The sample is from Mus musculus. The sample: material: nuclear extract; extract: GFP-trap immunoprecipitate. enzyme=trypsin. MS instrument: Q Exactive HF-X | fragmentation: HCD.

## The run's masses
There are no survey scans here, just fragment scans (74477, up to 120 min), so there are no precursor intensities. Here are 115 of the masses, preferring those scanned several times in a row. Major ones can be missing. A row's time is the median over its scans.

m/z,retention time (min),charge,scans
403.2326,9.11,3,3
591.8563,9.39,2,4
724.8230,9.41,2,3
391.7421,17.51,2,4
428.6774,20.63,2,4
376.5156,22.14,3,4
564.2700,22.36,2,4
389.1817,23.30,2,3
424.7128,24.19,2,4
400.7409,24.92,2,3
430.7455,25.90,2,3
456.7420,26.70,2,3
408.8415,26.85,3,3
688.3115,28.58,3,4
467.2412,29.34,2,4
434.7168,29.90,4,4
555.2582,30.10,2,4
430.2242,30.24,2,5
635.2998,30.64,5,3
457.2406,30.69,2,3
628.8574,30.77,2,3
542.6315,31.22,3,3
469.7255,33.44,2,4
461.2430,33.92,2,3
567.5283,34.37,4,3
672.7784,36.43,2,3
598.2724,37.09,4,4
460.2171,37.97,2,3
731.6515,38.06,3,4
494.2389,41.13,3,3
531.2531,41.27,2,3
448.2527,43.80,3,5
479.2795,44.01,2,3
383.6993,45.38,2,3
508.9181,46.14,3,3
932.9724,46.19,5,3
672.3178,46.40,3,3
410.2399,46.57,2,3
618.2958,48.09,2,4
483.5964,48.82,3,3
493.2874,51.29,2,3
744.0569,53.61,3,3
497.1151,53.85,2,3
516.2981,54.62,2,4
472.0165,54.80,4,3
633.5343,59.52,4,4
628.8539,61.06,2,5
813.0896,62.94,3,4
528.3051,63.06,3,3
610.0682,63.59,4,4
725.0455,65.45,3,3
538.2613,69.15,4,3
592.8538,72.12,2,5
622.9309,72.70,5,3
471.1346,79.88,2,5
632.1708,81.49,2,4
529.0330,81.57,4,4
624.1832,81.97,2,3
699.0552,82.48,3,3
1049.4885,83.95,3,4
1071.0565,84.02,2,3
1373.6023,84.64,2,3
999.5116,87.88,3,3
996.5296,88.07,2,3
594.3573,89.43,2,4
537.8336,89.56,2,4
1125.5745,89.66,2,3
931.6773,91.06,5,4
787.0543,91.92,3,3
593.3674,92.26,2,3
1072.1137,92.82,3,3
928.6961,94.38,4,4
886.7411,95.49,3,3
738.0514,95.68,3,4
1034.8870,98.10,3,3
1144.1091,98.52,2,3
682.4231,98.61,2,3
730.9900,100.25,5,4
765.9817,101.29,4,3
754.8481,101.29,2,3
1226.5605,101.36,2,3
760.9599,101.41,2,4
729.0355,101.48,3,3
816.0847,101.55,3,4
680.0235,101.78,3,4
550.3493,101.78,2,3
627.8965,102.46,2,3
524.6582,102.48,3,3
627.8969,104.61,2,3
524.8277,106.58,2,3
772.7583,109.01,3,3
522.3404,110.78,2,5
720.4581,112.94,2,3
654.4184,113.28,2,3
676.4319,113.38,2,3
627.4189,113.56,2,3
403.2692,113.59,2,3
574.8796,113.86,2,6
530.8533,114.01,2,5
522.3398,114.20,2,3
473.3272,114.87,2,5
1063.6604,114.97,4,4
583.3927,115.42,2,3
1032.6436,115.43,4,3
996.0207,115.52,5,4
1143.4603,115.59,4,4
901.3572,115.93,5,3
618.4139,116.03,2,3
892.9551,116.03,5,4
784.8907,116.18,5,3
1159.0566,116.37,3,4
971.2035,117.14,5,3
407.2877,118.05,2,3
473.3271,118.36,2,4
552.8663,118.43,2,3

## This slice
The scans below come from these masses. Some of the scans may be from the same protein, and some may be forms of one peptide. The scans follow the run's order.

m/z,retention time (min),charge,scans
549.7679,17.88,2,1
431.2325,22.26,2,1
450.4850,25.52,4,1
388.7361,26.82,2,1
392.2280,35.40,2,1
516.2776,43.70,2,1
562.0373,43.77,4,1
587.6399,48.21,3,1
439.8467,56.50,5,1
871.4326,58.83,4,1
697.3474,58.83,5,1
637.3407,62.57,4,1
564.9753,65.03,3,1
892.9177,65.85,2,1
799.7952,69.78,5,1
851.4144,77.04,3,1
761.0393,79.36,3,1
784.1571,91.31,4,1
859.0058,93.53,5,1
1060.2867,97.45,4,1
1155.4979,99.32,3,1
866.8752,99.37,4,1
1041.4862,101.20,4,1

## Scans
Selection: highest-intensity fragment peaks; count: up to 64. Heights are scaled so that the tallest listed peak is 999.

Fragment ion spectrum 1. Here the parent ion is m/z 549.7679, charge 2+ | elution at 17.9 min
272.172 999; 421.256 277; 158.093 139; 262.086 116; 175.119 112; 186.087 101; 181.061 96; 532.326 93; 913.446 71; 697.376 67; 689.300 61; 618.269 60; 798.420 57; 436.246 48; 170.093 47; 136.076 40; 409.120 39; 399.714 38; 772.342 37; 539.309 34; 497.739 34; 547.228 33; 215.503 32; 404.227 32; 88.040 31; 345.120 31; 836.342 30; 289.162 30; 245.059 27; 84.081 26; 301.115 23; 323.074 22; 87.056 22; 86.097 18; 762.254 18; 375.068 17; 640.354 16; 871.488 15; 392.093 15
Interpretation: NADTGTHLNR (99%)
Annotation: L/I immonium 86.097, a1+ 87.056, D immonium 88.040, a2+ 158.093, y1+ 175.119, b2+ 186.087, y2+ 289.162, b3+ 301.115, y7++ 399.714, y4+ 539.309, y5+ 640.354, y6+ 697.376, y7+ 798.420, y8+ 913.446

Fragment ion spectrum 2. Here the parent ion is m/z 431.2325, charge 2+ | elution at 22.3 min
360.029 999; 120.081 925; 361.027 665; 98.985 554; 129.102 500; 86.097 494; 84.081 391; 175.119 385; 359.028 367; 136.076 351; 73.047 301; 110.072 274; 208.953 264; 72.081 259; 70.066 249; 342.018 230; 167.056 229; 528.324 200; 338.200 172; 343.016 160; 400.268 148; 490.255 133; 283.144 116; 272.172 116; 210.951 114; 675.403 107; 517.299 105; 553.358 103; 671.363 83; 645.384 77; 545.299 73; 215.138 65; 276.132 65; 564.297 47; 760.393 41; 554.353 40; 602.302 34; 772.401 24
Interpretation: DAFQKPR (98%)
Annotation: P immonium 70.066, K-NH3 immonium 84.081, F immonium 120.081, y1+ 175.119, y2+ 272.172, y5++ 338.200, y3+ 400.268, y4+ 528.324

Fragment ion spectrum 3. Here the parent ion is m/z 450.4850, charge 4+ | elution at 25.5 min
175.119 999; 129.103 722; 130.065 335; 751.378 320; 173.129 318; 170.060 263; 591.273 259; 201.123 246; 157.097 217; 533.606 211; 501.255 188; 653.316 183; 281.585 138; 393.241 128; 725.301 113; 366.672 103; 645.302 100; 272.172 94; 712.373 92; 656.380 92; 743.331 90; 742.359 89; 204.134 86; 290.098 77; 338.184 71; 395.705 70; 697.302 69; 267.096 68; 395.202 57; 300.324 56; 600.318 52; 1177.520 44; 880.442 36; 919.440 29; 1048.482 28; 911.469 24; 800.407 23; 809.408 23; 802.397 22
Interpretation: ISPPVKEEEAKGDNTGK (99%)
Annotation: y1-H2O+ 129.103, a2+ 173.129, b2+ 201.123, y2+ 204.134, y8++ 395.705, y14+++ 501.255, y15+++ 533.606, y6+ 591.273, y12++ 653.316, y14++ 751.378, y9+ 919.440, y10+ 1048.482, y11+ 1177.520

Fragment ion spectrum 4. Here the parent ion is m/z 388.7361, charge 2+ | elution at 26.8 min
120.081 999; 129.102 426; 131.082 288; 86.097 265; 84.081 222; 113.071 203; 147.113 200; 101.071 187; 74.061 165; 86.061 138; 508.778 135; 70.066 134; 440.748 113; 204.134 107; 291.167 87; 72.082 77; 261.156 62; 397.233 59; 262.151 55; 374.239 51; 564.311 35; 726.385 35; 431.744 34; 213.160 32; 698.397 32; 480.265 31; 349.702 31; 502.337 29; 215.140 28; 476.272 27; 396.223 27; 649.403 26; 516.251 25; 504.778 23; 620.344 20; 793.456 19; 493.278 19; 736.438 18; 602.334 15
Interpretation: IVAPPGGR[Label:13C(6)15N(4)] (45%)
Annotation: P immonium 70.066, V immonium 72.082, L/I immonium 86.097, b2+ 213.160, y4+ 396.223, y5+ 493.278, y6+ 564.311

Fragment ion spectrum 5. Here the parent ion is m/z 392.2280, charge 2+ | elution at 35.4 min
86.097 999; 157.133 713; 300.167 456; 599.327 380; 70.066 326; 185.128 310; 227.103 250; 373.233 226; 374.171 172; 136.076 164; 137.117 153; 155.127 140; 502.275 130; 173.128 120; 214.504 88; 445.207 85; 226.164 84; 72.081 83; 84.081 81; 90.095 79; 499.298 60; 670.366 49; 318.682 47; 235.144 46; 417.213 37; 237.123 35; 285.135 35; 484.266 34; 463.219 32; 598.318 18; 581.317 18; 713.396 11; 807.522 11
Interpretation: LAPEFAK[Label:13C(6)15N(2)] (99%)
Annotation: P immonium 70.066, L/I immonium 86.097, y1-H2O+ 137.117, y1+ 155.127, a2+ 157.133, b2+ 185.128, y2+ 226.164, int. PE 227.103, y5++ 300.167, y3+ 373.233, int. PEF 374.171, int. APEF 445.207, y4-H2O+ 484.266, y4+ 502.275, y5-H2O+ 581.317, y5+ 599.327, y6+ 670.366

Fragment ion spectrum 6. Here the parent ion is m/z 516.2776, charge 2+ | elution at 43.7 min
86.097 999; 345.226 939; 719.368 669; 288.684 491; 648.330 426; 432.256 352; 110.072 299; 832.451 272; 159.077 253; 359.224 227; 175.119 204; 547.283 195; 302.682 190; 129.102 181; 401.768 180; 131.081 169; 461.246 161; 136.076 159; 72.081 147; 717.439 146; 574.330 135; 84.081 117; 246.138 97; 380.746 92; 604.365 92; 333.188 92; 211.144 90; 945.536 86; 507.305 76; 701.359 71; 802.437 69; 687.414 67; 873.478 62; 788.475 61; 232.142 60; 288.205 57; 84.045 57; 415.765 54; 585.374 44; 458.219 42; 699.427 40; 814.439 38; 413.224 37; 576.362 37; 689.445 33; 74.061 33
Interpretation: SAADLISQAR (99%)
Annotation: Q-NH3 immonium 84.045, L/I immonium 86.097, a2+ 131.081, b2+ 159.077, y1+ 175.119, b5+ 458.219, y4+ 461.246, y5+ 574.330, y6+ 687.414, y7+ 802.437, y8+ 873.478
Probable second peptide in the scan: HGKAPILIATDVASR/3 at m/z 516.97, with y3+ 333.188, y4+ 432.256, y5+ 547.283, y6+ 648.330, b7+ 717.439, y7+ 719.368, y8+ 832.451, y9+ 945.536

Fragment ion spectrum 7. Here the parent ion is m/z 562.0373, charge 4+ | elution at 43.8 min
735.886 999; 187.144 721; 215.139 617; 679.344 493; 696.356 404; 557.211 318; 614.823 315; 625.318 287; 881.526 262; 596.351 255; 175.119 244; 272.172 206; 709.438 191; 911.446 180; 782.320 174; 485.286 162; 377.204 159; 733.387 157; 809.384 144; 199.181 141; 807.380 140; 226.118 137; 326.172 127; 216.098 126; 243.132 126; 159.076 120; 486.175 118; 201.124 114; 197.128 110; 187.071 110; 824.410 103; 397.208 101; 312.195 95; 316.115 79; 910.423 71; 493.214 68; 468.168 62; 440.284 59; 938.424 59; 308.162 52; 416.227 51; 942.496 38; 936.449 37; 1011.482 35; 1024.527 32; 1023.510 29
Interpretation: HM[Oxidation]NSAPQKPTLLSQATFTEK (99%)
Annotation: y3+ 377.204, int. KPTL 440.284, b4-H2O+ 468.168, b4+ 486.175, b5-CH4SO+ 493.214, b5+ 557.211, y5+ 625.318, y6+ 696.356, b7+ 782.320, y7-NH3+ 807.380, y7+ 824.410, b8+ 910.423, y8+ 911.446, y9+ 1024.527

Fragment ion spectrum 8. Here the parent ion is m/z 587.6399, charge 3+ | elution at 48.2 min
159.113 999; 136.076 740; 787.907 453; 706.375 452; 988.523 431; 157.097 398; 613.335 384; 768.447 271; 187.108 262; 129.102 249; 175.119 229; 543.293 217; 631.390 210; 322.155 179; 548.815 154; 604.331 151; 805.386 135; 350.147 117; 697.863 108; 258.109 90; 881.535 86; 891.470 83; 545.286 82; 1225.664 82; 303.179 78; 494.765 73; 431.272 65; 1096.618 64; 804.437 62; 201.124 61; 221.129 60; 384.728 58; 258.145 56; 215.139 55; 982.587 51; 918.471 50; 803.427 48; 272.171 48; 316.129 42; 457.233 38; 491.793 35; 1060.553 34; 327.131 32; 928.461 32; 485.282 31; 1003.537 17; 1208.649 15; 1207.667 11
Interpretation: SVYWENTLHSLKQR (99%)
Annotation: Y immonium 136.076, a2+ 159.113, y1+ 175.119, b2+ 187.108, int. SL 201.124, int. TL 215.139, y2+ 303.179, int. WE 316.129, y6++ 384.728, y3+ 431.272, y8++ 491.793, y9++ 548.815, y10-H2O++ 604.331, y10++ 613.335, y5+ 631.390, y11-NH3++ 697.863, y11++ 706.375, y6+ 768.447, y12++ 787.907, y7+ 881.535, y8+ 982.587, y9+ 1096.618, y10-NH3+ 1208.649, y10+ 1225.664

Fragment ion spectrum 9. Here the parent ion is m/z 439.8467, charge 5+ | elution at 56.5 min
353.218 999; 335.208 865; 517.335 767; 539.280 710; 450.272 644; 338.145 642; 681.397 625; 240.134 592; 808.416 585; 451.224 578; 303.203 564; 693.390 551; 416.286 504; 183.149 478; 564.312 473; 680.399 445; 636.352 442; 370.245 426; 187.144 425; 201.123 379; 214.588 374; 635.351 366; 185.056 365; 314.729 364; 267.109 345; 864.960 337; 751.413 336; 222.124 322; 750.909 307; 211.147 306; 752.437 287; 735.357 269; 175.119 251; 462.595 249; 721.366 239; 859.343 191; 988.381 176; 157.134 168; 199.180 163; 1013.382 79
Interpretation: QKLPLDDLDREDEVRLLK (90%)
Annotation: y3++ 187.144, b2-NH3+ 240.134, y5++ 314.729, b3-NH3+ 353.218, b3+ 370.245, b4-NH3+ 450.272, y11+++ 462.595, y13+++ 539.280, y11++ 693.390, y12++ 750.909, y12++ isotope 751.413, y13++ 808.416, y14++ 864.960
Probable second peptide in the scan: EHALLAYTLGVK/3 at m/z 438.92, with b2+ 267.109, y3+ 303.203, b3+ 338.145, y4+ 416.286, y5+ 517.335, b5+ 564.312, b6+ 635.351, y6+ 680.399

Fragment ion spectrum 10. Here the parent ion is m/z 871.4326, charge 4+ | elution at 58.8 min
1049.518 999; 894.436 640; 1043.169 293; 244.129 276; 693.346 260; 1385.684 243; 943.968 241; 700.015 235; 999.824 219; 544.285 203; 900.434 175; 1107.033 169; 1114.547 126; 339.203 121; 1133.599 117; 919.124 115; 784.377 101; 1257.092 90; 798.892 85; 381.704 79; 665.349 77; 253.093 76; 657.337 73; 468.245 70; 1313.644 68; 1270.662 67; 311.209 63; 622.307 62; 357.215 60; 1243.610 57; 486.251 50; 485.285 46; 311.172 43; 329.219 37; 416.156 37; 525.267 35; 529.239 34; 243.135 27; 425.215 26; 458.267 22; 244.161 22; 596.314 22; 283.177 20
Interpretation: AATLEGWKLYHDPNVNGGTELEPVEGNPYRR (90%)
Annotation: int. LE 243.135, b3+ 244.129, int. HD 253.093, int. PNV 311.172, a4+ 329.219, b4-H2O+ 339.203, b4+ 357.215, y6++ 381.704, int. YHD 416.156, int. PNVN 425.215, b5-H2O+ 468.245, int. GWKL 485.285, b5+ 486.251, b6-H2O+ 525.267, int. LYHD 529.239, y9++ 544.285, y11++ 665.349, b12++ 693.346, y19+++ 700.015, b14++ 798.892, y16++ 894.436, y17++ 943.968, y26+++ 999.824, y19++ 1049.518, y20++ 1107.033, b10+ 1133.599, y22++ 1257.092, b11+ 1270.662, y23++ 1313.644, b12+ 1385.684

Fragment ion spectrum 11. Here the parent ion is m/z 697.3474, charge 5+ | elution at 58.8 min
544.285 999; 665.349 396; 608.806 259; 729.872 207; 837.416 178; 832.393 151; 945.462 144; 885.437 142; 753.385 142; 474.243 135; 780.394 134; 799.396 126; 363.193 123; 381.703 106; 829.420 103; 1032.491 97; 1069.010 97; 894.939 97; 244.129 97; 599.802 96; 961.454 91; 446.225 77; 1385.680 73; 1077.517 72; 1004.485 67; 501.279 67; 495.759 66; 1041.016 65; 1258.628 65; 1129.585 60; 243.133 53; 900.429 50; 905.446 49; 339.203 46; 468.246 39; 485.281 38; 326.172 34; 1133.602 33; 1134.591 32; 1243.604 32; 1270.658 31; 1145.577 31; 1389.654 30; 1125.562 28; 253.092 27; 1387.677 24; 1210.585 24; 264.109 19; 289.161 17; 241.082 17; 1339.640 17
Same neutral mass as scan 10, at another charge and at about the same time. The peaks in common include scan 10's b3+, b10+, b11+, b12+, y6++, y9++ and y11++.
Interpretation: AATLEGWKLYHDPNVNGGTELEPVEGNPYRR (90%)
Annotation: int. LE 243.133, b3+ 244.129, int. HD 253.092, int. EPV 326.172, b4-H2O+ 339.203, y9+++ 363.193, y6++ 381.703, y7++ 446.225, b5-H2O+ 468.246, y8++ 495.759, y9++ 544.285, y10-H2O++ 599.802, y10++ 608.806, y11++ 665.349, y12++ 729.872, y13++ 780.394, b22+++ 799.396, y15++ 837.416, y16-H2O++ 885.437, b16++ 905.446, b19-NH3++ 1004.485, b20-NH3++ 1069.010, b20++ 1077.517, b10+ 1133.602, b11+ 1270.658, b12+ 1385.680

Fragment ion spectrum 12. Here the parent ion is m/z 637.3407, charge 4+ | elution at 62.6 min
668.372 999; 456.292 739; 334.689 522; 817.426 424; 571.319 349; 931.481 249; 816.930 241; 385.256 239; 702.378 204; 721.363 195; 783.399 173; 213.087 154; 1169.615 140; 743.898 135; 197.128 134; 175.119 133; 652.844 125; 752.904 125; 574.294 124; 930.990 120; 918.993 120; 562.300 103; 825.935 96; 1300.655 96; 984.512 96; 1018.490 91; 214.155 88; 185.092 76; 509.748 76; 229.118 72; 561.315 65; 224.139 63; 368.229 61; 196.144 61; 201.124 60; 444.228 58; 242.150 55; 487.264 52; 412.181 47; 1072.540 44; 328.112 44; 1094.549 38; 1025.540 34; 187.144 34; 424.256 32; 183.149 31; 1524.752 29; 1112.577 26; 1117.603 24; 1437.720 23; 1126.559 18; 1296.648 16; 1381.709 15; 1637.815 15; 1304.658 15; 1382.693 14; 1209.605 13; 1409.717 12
Interpretation: QLLSHMGSTRPLVTELDPDAPIR (99%)
Annotation: y1+ 175.119, int. DP-CO 185.092, int. LS 201.124, int. DP 213.087, a2+ 214.155, b2-H2O+ 224.139, int. LD 229.118, b2+ 242.150, int. DPD 328.112, y6++ 334.689, y3-NH3+ 368.229, y3+ 385.256, b4-H2O+ 424.256, y4+ 456.292, b5-H2O+ 561.315, b5-NH3+ 562.300, y5+ 571.319, b12-NH3++ 652.844, y6+ 668.372, b20+++ 721.363, b14-NH3++ 752.904, y7+ 783.399, b15-H2O++ 816.930, b15-NH3++ 817.426, b15++ 825.935, y17++ 918.993, b17-H2O++ 930.990, b17-NH3++ 931.481, y18++ 984.512, b20-H2O++ 1072.540, b10-NH3+ 1094.549

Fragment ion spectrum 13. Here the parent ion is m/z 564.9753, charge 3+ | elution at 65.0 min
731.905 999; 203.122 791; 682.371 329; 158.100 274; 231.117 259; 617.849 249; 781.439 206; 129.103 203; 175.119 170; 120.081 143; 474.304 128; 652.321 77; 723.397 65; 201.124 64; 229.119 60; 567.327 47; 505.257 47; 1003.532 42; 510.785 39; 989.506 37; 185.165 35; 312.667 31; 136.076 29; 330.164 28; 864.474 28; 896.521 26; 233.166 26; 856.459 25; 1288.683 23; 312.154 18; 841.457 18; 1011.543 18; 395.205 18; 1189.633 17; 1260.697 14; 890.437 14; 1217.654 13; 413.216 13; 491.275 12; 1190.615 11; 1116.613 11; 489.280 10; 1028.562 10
Interpretation: MVVETLFQRDSLVR (99%)
Annotation: F immonium 120.081, y1+ 175.119, int. SL 201.124, a2+ 203.122, int. VE 229.119, b2+ 231.117, int. VET-H2O 312.154, int. VET 330.164, y4+ 474.304, y8++ 510.785, y9++ 567.327, y10++ 617.849, y11++ 682.371, y12-NH3++ 723.397, y12++ 731.905, y13++ 781.439, y7-NH3+ 856.459, y8-NH3+ 1003.532, y9-NH3+ 1116.613

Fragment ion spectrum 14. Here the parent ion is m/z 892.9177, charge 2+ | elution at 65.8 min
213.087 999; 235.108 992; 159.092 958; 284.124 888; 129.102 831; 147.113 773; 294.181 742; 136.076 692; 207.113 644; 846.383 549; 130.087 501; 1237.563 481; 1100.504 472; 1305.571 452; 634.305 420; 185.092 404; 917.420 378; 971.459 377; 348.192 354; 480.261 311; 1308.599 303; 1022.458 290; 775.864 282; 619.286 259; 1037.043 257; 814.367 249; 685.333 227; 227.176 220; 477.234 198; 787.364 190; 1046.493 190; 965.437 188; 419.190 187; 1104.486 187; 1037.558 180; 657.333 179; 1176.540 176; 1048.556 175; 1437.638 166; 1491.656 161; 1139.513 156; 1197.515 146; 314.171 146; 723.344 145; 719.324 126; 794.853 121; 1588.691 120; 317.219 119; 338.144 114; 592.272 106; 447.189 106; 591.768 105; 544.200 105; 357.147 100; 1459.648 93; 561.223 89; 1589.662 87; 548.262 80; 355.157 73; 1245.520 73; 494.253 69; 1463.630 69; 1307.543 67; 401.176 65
Interpretation: AYLEAHETFNEWFK (99%)
Annotation: y1-H2O+ 129.102, y1-NH3+ 130.087, Y immonium 136.076, y1+ 147.113, W immonium 159.092, a2+ 207.113, b2+ 235.108, y2+ 294.181, int. LEA 314.171, int. EAH 338.144, b3+ 348.192, b4+ 477.234, y3+ 480.261, y4-NH3+ 592.272, y9++ 619.286, a6+ 657.333, b6+ 685.333, y11++ 719.324, y5+ 723.344, y12++ 775.864, b7+ 814.367, y7+ 971.459, y8+ 1100.504, b10+ 1176.540, y9+ 1237.563, b11+ 1305.571, y10+ 1308.599, y11+ 1437.638, b12+ 1491.656

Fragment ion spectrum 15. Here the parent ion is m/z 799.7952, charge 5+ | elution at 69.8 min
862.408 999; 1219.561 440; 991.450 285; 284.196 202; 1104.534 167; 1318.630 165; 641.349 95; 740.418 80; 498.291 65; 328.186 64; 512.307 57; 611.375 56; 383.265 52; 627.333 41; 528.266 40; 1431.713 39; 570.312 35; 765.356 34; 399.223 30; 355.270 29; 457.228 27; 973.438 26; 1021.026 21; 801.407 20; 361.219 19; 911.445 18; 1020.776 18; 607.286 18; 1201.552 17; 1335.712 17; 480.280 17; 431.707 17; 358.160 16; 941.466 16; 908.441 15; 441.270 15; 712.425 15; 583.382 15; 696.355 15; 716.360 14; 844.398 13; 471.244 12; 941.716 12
Interpretation: AYLEAHETFNEWFKHMNSAPQKPTLLSQATFTEK (60%)
Annotation: y6+ 696.355, y8+ 911.445, y12+ 1335.712

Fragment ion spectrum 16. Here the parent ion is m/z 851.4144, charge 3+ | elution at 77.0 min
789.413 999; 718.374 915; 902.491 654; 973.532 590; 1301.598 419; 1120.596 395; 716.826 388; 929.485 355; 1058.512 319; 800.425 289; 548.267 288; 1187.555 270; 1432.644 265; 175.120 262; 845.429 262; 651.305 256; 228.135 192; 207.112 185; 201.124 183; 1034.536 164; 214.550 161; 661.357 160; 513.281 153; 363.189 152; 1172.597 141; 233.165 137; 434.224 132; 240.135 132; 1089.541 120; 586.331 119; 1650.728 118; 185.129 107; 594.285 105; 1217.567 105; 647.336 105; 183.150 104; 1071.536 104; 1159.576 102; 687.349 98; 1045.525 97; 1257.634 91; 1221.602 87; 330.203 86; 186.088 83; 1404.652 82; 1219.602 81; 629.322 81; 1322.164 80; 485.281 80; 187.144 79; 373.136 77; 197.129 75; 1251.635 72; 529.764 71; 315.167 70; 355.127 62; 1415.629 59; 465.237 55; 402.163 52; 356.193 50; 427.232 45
Interpretation: DRIQSSLEEENMFAIAGINASEK (99%)
Annotation: int. AI 185.129, int. NA 186.088, int. SL 201.124, int. IN 228.135, int. EEN-H2O 355.127, int. AGIN 356.193, y3+ 363.189, int. EEN 373.136, int. NASE 402.163, y4+ 434.224, b8++ 465.237, a4+ 485.281, b4+ 513.281, b9++ 529.764, y5+ 548.267, b10++ 594.285, b11++ 651.305, y6+ 661.357, b6+ 687.349, b12++ 716.826, y7+ 718.374, y8+ 789.413, b7+ 800.425, y9+ 902.491, b8+ 929.485, y10+ 973.532, b9+ 1058.512, y11+ 1120.596, b10+ 1187.555, y12+ 1251.635, b11+ 1301.598, a12+ 1404.652, b12-NH3+ 1415.629, b12+ 1432.644, b14+ 1650.728

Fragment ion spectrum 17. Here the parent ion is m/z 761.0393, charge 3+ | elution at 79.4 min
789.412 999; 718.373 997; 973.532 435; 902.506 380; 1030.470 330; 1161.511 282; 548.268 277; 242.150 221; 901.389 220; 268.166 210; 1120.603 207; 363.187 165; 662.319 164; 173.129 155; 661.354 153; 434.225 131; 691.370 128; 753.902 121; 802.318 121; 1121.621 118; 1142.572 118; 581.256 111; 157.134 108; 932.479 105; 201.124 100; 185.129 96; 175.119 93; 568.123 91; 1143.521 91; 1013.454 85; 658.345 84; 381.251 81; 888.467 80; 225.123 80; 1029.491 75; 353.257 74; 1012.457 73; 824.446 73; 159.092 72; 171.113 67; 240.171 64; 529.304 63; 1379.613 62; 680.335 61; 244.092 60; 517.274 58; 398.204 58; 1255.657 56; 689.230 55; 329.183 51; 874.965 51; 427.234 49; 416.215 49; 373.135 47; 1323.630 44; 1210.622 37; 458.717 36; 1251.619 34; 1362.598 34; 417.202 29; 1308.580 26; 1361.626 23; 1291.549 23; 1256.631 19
Relative to scan 16, this peptide measures about 271.13 Da lighter. Shared peaks include scan 16's y3+, y4+, y5+, y6+, y7+, y8+, y10+ and y11+. Moved by the same mass: that scan's b4+ to 242.150 (b2+ here), b6+ to 416.215 (b4+ here), b7+ to 529.304 (b5+ here), b8+ to 658.345 (b6+ here), b11+ to 1030.470 (b9+ here).
Interpretation: IQSSLEEENMFAIAGINASEK (99%)
Annotation: int. AI-CO 157.134, int. GI 171.113, int. SL-CO 173.129, int. AI 185.129, int. SL 201.124, b2-NH3+ 225.123, b2+ 242.150, int. EN 244.092, b3+ 329.183, y3+ 363.187, int. EEN 373.135, b4-H2O+ 398.204, b4+ 416.215, y4-NH3+ 417.202, y4+ 434.225, b5+ 529.304, y5+ 548.268, b6+ 658.345, y6+ 661.354, y7+ 718.373, y8+ 789.412, y10+ 973.532, b9-H2O+ 1012.457, b9-H2O+ isotope 1013.454, b9+ 1030.470, y11+ 1120.603, b10+ 1161.511, b11-NH3+ 1291.549, b11+ 1308.580, b12-NH3+ 1362.598, b12+ 1379.613

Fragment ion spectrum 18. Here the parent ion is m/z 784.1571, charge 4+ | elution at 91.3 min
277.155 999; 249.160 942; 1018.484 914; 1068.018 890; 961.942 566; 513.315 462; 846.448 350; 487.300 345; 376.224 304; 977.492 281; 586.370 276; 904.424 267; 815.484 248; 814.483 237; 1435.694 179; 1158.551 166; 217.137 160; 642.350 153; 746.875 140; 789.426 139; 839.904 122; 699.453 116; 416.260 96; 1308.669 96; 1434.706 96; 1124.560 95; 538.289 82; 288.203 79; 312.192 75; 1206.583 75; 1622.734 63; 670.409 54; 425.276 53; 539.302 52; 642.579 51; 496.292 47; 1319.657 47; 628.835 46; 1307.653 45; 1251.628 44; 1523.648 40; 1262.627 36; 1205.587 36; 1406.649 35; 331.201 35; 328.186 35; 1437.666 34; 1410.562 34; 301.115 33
Interpretation: none found
Part of the spectrum fits: MLPTIIADNAGYDSADLVAQLR/3 at m/z 783.07, with y2+ 288.203, y3+ 416.260, y4+ 487.300, y5+ 586.370, y6+ 699.453, y7+ 814.483, y12+ 1307.653

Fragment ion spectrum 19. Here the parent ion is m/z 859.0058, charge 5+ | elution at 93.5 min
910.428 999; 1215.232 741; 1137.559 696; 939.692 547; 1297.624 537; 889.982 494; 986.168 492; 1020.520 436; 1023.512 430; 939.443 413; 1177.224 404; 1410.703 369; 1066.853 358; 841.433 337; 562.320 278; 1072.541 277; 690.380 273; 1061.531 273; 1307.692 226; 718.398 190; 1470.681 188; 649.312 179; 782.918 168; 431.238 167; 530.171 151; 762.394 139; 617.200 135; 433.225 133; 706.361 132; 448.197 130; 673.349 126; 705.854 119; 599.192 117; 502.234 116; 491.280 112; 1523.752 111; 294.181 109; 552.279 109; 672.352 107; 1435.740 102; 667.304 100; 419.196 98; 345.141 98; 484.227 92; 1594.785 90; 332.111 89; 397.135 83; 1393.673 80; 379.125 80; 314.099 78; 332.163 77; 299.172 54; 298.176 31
Interpretation: TSVMTQDDSEELPREYMEANWTLEKVFEELQATDKK (90%)
Annotation: int. DSE-H2O 314.099, int. DSE 332.111, int. VMT 332.163, int. TQD 345.141, b4+ 419.196, y4+ 491.280, b5-H2O+ 502.234, y5+ 562.320, y6-NH3+ 673.349, y6+ 690.380, y12++ 718.398, y13++ 782.918, y15++ 889.982, y25+++ 1023.512, y9+ 1061.531, y30+++ 1215.232, y11+ 1307.692

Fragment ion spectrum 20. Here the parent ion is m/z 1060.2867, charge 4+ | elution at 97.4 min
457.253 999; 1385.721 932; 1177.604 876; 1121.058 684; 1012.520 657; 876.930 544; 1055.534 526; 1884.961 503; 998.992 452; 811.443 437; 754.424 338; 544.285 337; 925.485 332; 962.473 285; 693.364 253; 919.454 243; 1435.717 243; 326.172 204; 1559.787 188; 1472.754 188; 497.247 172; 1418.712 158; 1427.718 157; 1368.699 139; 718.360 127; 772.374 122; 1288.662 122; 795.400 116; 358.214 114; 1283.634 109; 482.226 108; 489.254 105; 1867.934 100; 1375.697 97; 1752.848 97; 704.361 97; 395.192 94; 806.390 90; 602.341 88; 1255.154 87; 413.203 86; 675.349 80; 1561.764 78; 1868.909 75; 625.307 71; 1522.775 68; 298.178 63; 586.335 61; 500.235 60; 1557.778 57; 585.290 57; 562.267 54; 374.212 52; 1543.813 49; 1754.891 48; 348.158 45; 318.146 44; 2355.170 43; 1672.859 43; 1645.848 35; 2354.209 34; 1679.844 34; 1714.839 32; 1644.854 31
Interpretation: RPQDGAFFKGPAYPGYPFLMIPDLSSPYLSNGPLSPGGAR (99%)
Annotation: int. PLS 298.178, int. YPG 318.146, int. IPD 326.172, int. SPY 348.158, int. PFL 358.214, int. PDLS 413.203, y5+ 457.253, int. PFLM 489.254, b4+ 497.247, int. PDLSS 500.235, y6+ 544.285, int. PGYPF 562.267, int. PFLMI 602.341, b6+ 625.307, int. PGYPFL 675.349, y14++ 693.364, b13++ 718.360, y8+ 754.424, b7+ 772.374, b15++ 795.400, y9+ 811.443, b16++ 876.930, y10+ 925.485, b18++ 998.992, y11+ 1012.520, b19++ 1055.534, b20++ 1121.058, b21++ 1177.604, b23++ 1283.634, y13+ 1288.662, y14-NH3+ 1368.699, y14+ 1385.721, b13+ 1435.717, y15+ 1472.754, y16+ 1559.787, y17+ 1672.859, b16+ 1752.848, y19-NH3+ 1867.934, y19+ 1884.961

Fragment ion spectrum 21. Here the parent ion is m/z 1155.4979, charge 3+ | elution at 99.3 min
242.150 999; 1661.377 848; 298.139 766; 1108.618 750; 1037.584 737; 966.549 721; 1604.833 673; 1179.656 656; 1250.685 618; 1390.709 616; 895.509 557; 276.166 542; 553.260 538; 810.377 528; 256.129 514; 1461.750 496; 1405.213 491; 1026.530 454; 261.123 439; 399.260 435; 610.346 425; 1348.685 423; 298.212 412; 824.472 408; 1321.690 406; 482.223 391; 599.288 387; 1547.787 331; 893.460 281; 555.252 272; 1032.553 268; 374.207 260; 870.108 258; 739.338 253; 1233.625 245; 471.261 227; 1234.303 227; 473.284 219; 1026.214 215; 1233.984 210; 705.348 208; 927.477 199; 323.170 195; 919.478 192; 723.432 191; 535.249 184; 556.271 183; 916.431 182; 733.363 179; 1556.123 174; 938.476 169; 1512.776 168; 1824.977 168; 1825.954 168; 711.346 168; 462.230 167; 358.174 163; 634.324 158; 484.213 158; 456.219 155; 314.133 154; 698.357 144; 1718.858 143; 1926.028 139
Interpretation: LQIDPVMVETMEMSQDYYDMESMVHADTR (60%)
Annotation: b2+ 242.150, y2+ 276.166, y4+ 462.230, y5+ 599.288, y6+ 698.357, y8+ 916.431

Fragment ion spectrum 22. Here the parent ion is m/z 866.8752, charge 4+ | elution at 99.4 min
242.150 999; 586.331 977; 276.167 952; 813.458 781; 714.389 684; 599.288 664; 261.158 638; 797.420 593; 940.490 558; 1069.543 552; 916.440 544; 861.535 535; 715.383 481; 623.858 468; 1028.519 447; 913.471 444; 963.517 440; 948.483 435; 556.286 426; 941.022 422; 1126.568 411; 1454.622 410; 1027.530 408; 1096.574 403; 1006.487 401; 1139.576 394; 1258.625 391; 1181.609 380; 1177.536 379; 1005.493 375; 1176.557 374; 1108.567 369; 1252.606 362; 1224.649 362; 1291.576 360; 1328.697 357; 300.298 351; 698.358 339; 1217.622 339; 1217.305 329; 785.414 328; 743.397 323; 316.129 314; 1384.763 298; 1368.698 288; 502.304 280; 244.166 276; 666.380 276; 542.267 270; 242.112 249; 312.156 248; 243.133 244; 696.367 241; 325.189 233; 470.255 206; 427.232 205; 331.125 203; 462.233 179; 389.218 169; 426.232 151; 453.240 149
Interpretation: LQIDPVMVETMEMSQDYYDMESMVHADTR (90%)
Annotation: b2+ 242.150, y2+ 276.167, int. DPV 312.156, int. SQD 331.125, b4-NH3+ 453.240, y4+ 462.233, b4+ 470.255, y5+ 599.288, b6+ 666.380, y6+ 698.358, b7+ 797.420, y8+ 916.440, b10-H2O+ 1108.567, b10+ 1126.568, y12+ 1454.622

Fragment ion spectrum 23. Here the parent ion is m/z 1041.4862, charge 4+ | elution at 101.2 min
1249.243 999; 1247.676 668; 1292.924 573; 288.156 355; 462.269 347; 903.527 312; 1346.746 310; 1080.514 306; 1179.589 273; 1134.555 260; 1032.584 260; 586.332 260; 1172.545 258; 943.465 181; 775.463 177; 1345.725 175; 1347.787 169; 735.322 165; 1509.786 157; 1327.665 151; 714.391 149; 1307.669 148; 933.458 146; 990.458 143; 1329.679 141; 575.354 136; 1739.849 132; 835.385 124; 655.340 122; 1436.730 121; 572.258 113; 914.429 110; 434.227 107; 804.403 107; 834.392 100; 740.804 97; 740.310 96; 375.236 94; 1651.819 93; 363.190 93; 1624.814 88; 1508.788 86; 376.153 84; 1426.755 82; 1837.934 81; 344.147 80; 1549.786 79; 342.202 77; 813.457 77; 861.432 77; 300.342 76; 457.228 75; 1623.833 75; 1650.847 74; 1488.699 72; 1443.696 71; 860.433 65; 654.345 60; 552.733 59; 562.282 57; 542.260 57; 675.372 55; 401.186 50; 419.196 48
Against scan 19, the neutral mass is about 128.08 Da lighter. Shared peaks include that scan's b4+. Shifted by that mass, divided by the ion's charge: scan 19's y9+ to 933.458 (y8+ here), y11+ to 1179.589 (y10+ here), y12++ to 654.345 (y11++ here), y30+++ to 1172.545 (y29+++ here).
Interpretation: TSVMTQDDSEELPREYMEANWTLEKVFEELQATDK (90%)
Annotation: b3+ 288.156, y3+ 363.190, int. KVF 375.236, b4-H2O+ 401.186, b4+ 419.196, y4+ 434.227, y5+ 562.282, y11++ 654.345, y6+ 675.372, y7+ 804.403, y8+ 933.458, y9+ 1080.514, y29+++ 1172.545, y10+ 1179.589, y11+ 1307.669, y12+ 1436.730, y13+ 1549.786, y14+ 1650.847

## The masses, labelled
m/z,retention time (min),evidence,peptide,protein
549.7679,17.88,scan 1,NADTGTHLNR,Zc3h14
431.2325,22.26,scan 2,DAFQKPR,Tcf7l1
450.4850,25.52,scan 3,ISPPVKEEEAKGDNTGK,Zc3h14
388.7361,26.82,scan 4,IVAPPGGR[Label:13C(6)15N(4)] (only a guess),"Dpysl3 (or a close relative), if the peptide is right"
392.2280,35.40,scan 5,LAPEFAK[Label:13C(6)15N(2)],Prdx6
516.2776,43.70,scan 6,SAADLISQAR,Dpysl3
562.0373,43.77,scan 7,HM[Oxidation]NSAPQKPTLLSQATFTEK,Nup107
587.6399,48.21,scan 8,SVYWENTLHSLKQR,Nup107
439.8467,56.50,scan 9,QKLPLDDLDREDEVRLLK,Nup107
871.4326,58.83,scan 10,AATLEGWKLYHDPNVNGGTELEPVEGNPYRR,Nup107
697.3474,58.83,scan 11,AATLEGWKLYHDPNVNGGTELEPVEGNPYRR,Nup107
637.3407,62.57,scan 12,QLLSHMGSTRPLVTELDPDAPIR,Nup107
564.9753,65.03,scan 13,MVVETLFQRDSLVR,Nup107
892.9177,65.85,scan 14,AYLEAHETFNEWFK,Nup107
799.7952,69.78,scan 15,AYLEAHETFNEWFKHMNSAPQKPTLLSQATFTEK (uncertain),"Nup107, if the peptide is right"
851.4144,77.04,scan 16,DRIQSSLEEENMFAIAGINASEK,Nup107
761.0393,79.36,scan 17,IQSSLEEENMFAIAGINASEK,Nup107
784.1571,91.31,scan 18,unknown,-
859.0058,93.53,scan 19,TSVMTQDDSEELPREYMEANWTLEKVFEELQATDKK,Nup107
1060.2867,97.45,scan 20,RPQDGAFFKGPAYPGYPFLMIPDLSSPYLSNGPLSPGGAR,a variant or close relative of Tcf7l1
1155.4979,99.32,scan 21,LQIDPVMVETMEMSQDYYDMESMVHADTR (uncertain),"Zc3h14, if the peptide is right"
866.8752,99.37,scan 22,LQIDPVMVETMEMSQDYYDMESMVHADTR,Zc3h14
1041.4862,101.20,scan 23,TSVMTQDDSEELPREYMEANWTLEKVFEELQATDK,Nup107

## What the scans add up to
- Scans 1, 3 and 22: 3 peptides of Zinc finger CCCH domain-containing protein 14 (Zc3h14, Q8BJ05). These scans cover residues 222-231, 408-424 and 437-465 of its 735 residues. Scan 21 may belong here too.
- Scans 2 and 20: 2 peptides of Transcription factor 7-like 1 (Tcf7l1, Q9Z1J1) or of its close relatives.
- Scans 7, 8, 9, 10, 11, 12, 13, 14, 16, 17, 19 and 23: 11 peptides of Nuclear pore complex protein Nup107 (Nup107, Q8BH74). These scans cover residues 229-265, 295-349, 376-406, 468-503 and 753-786 of its 926 residues. Scan 15 may belong here too.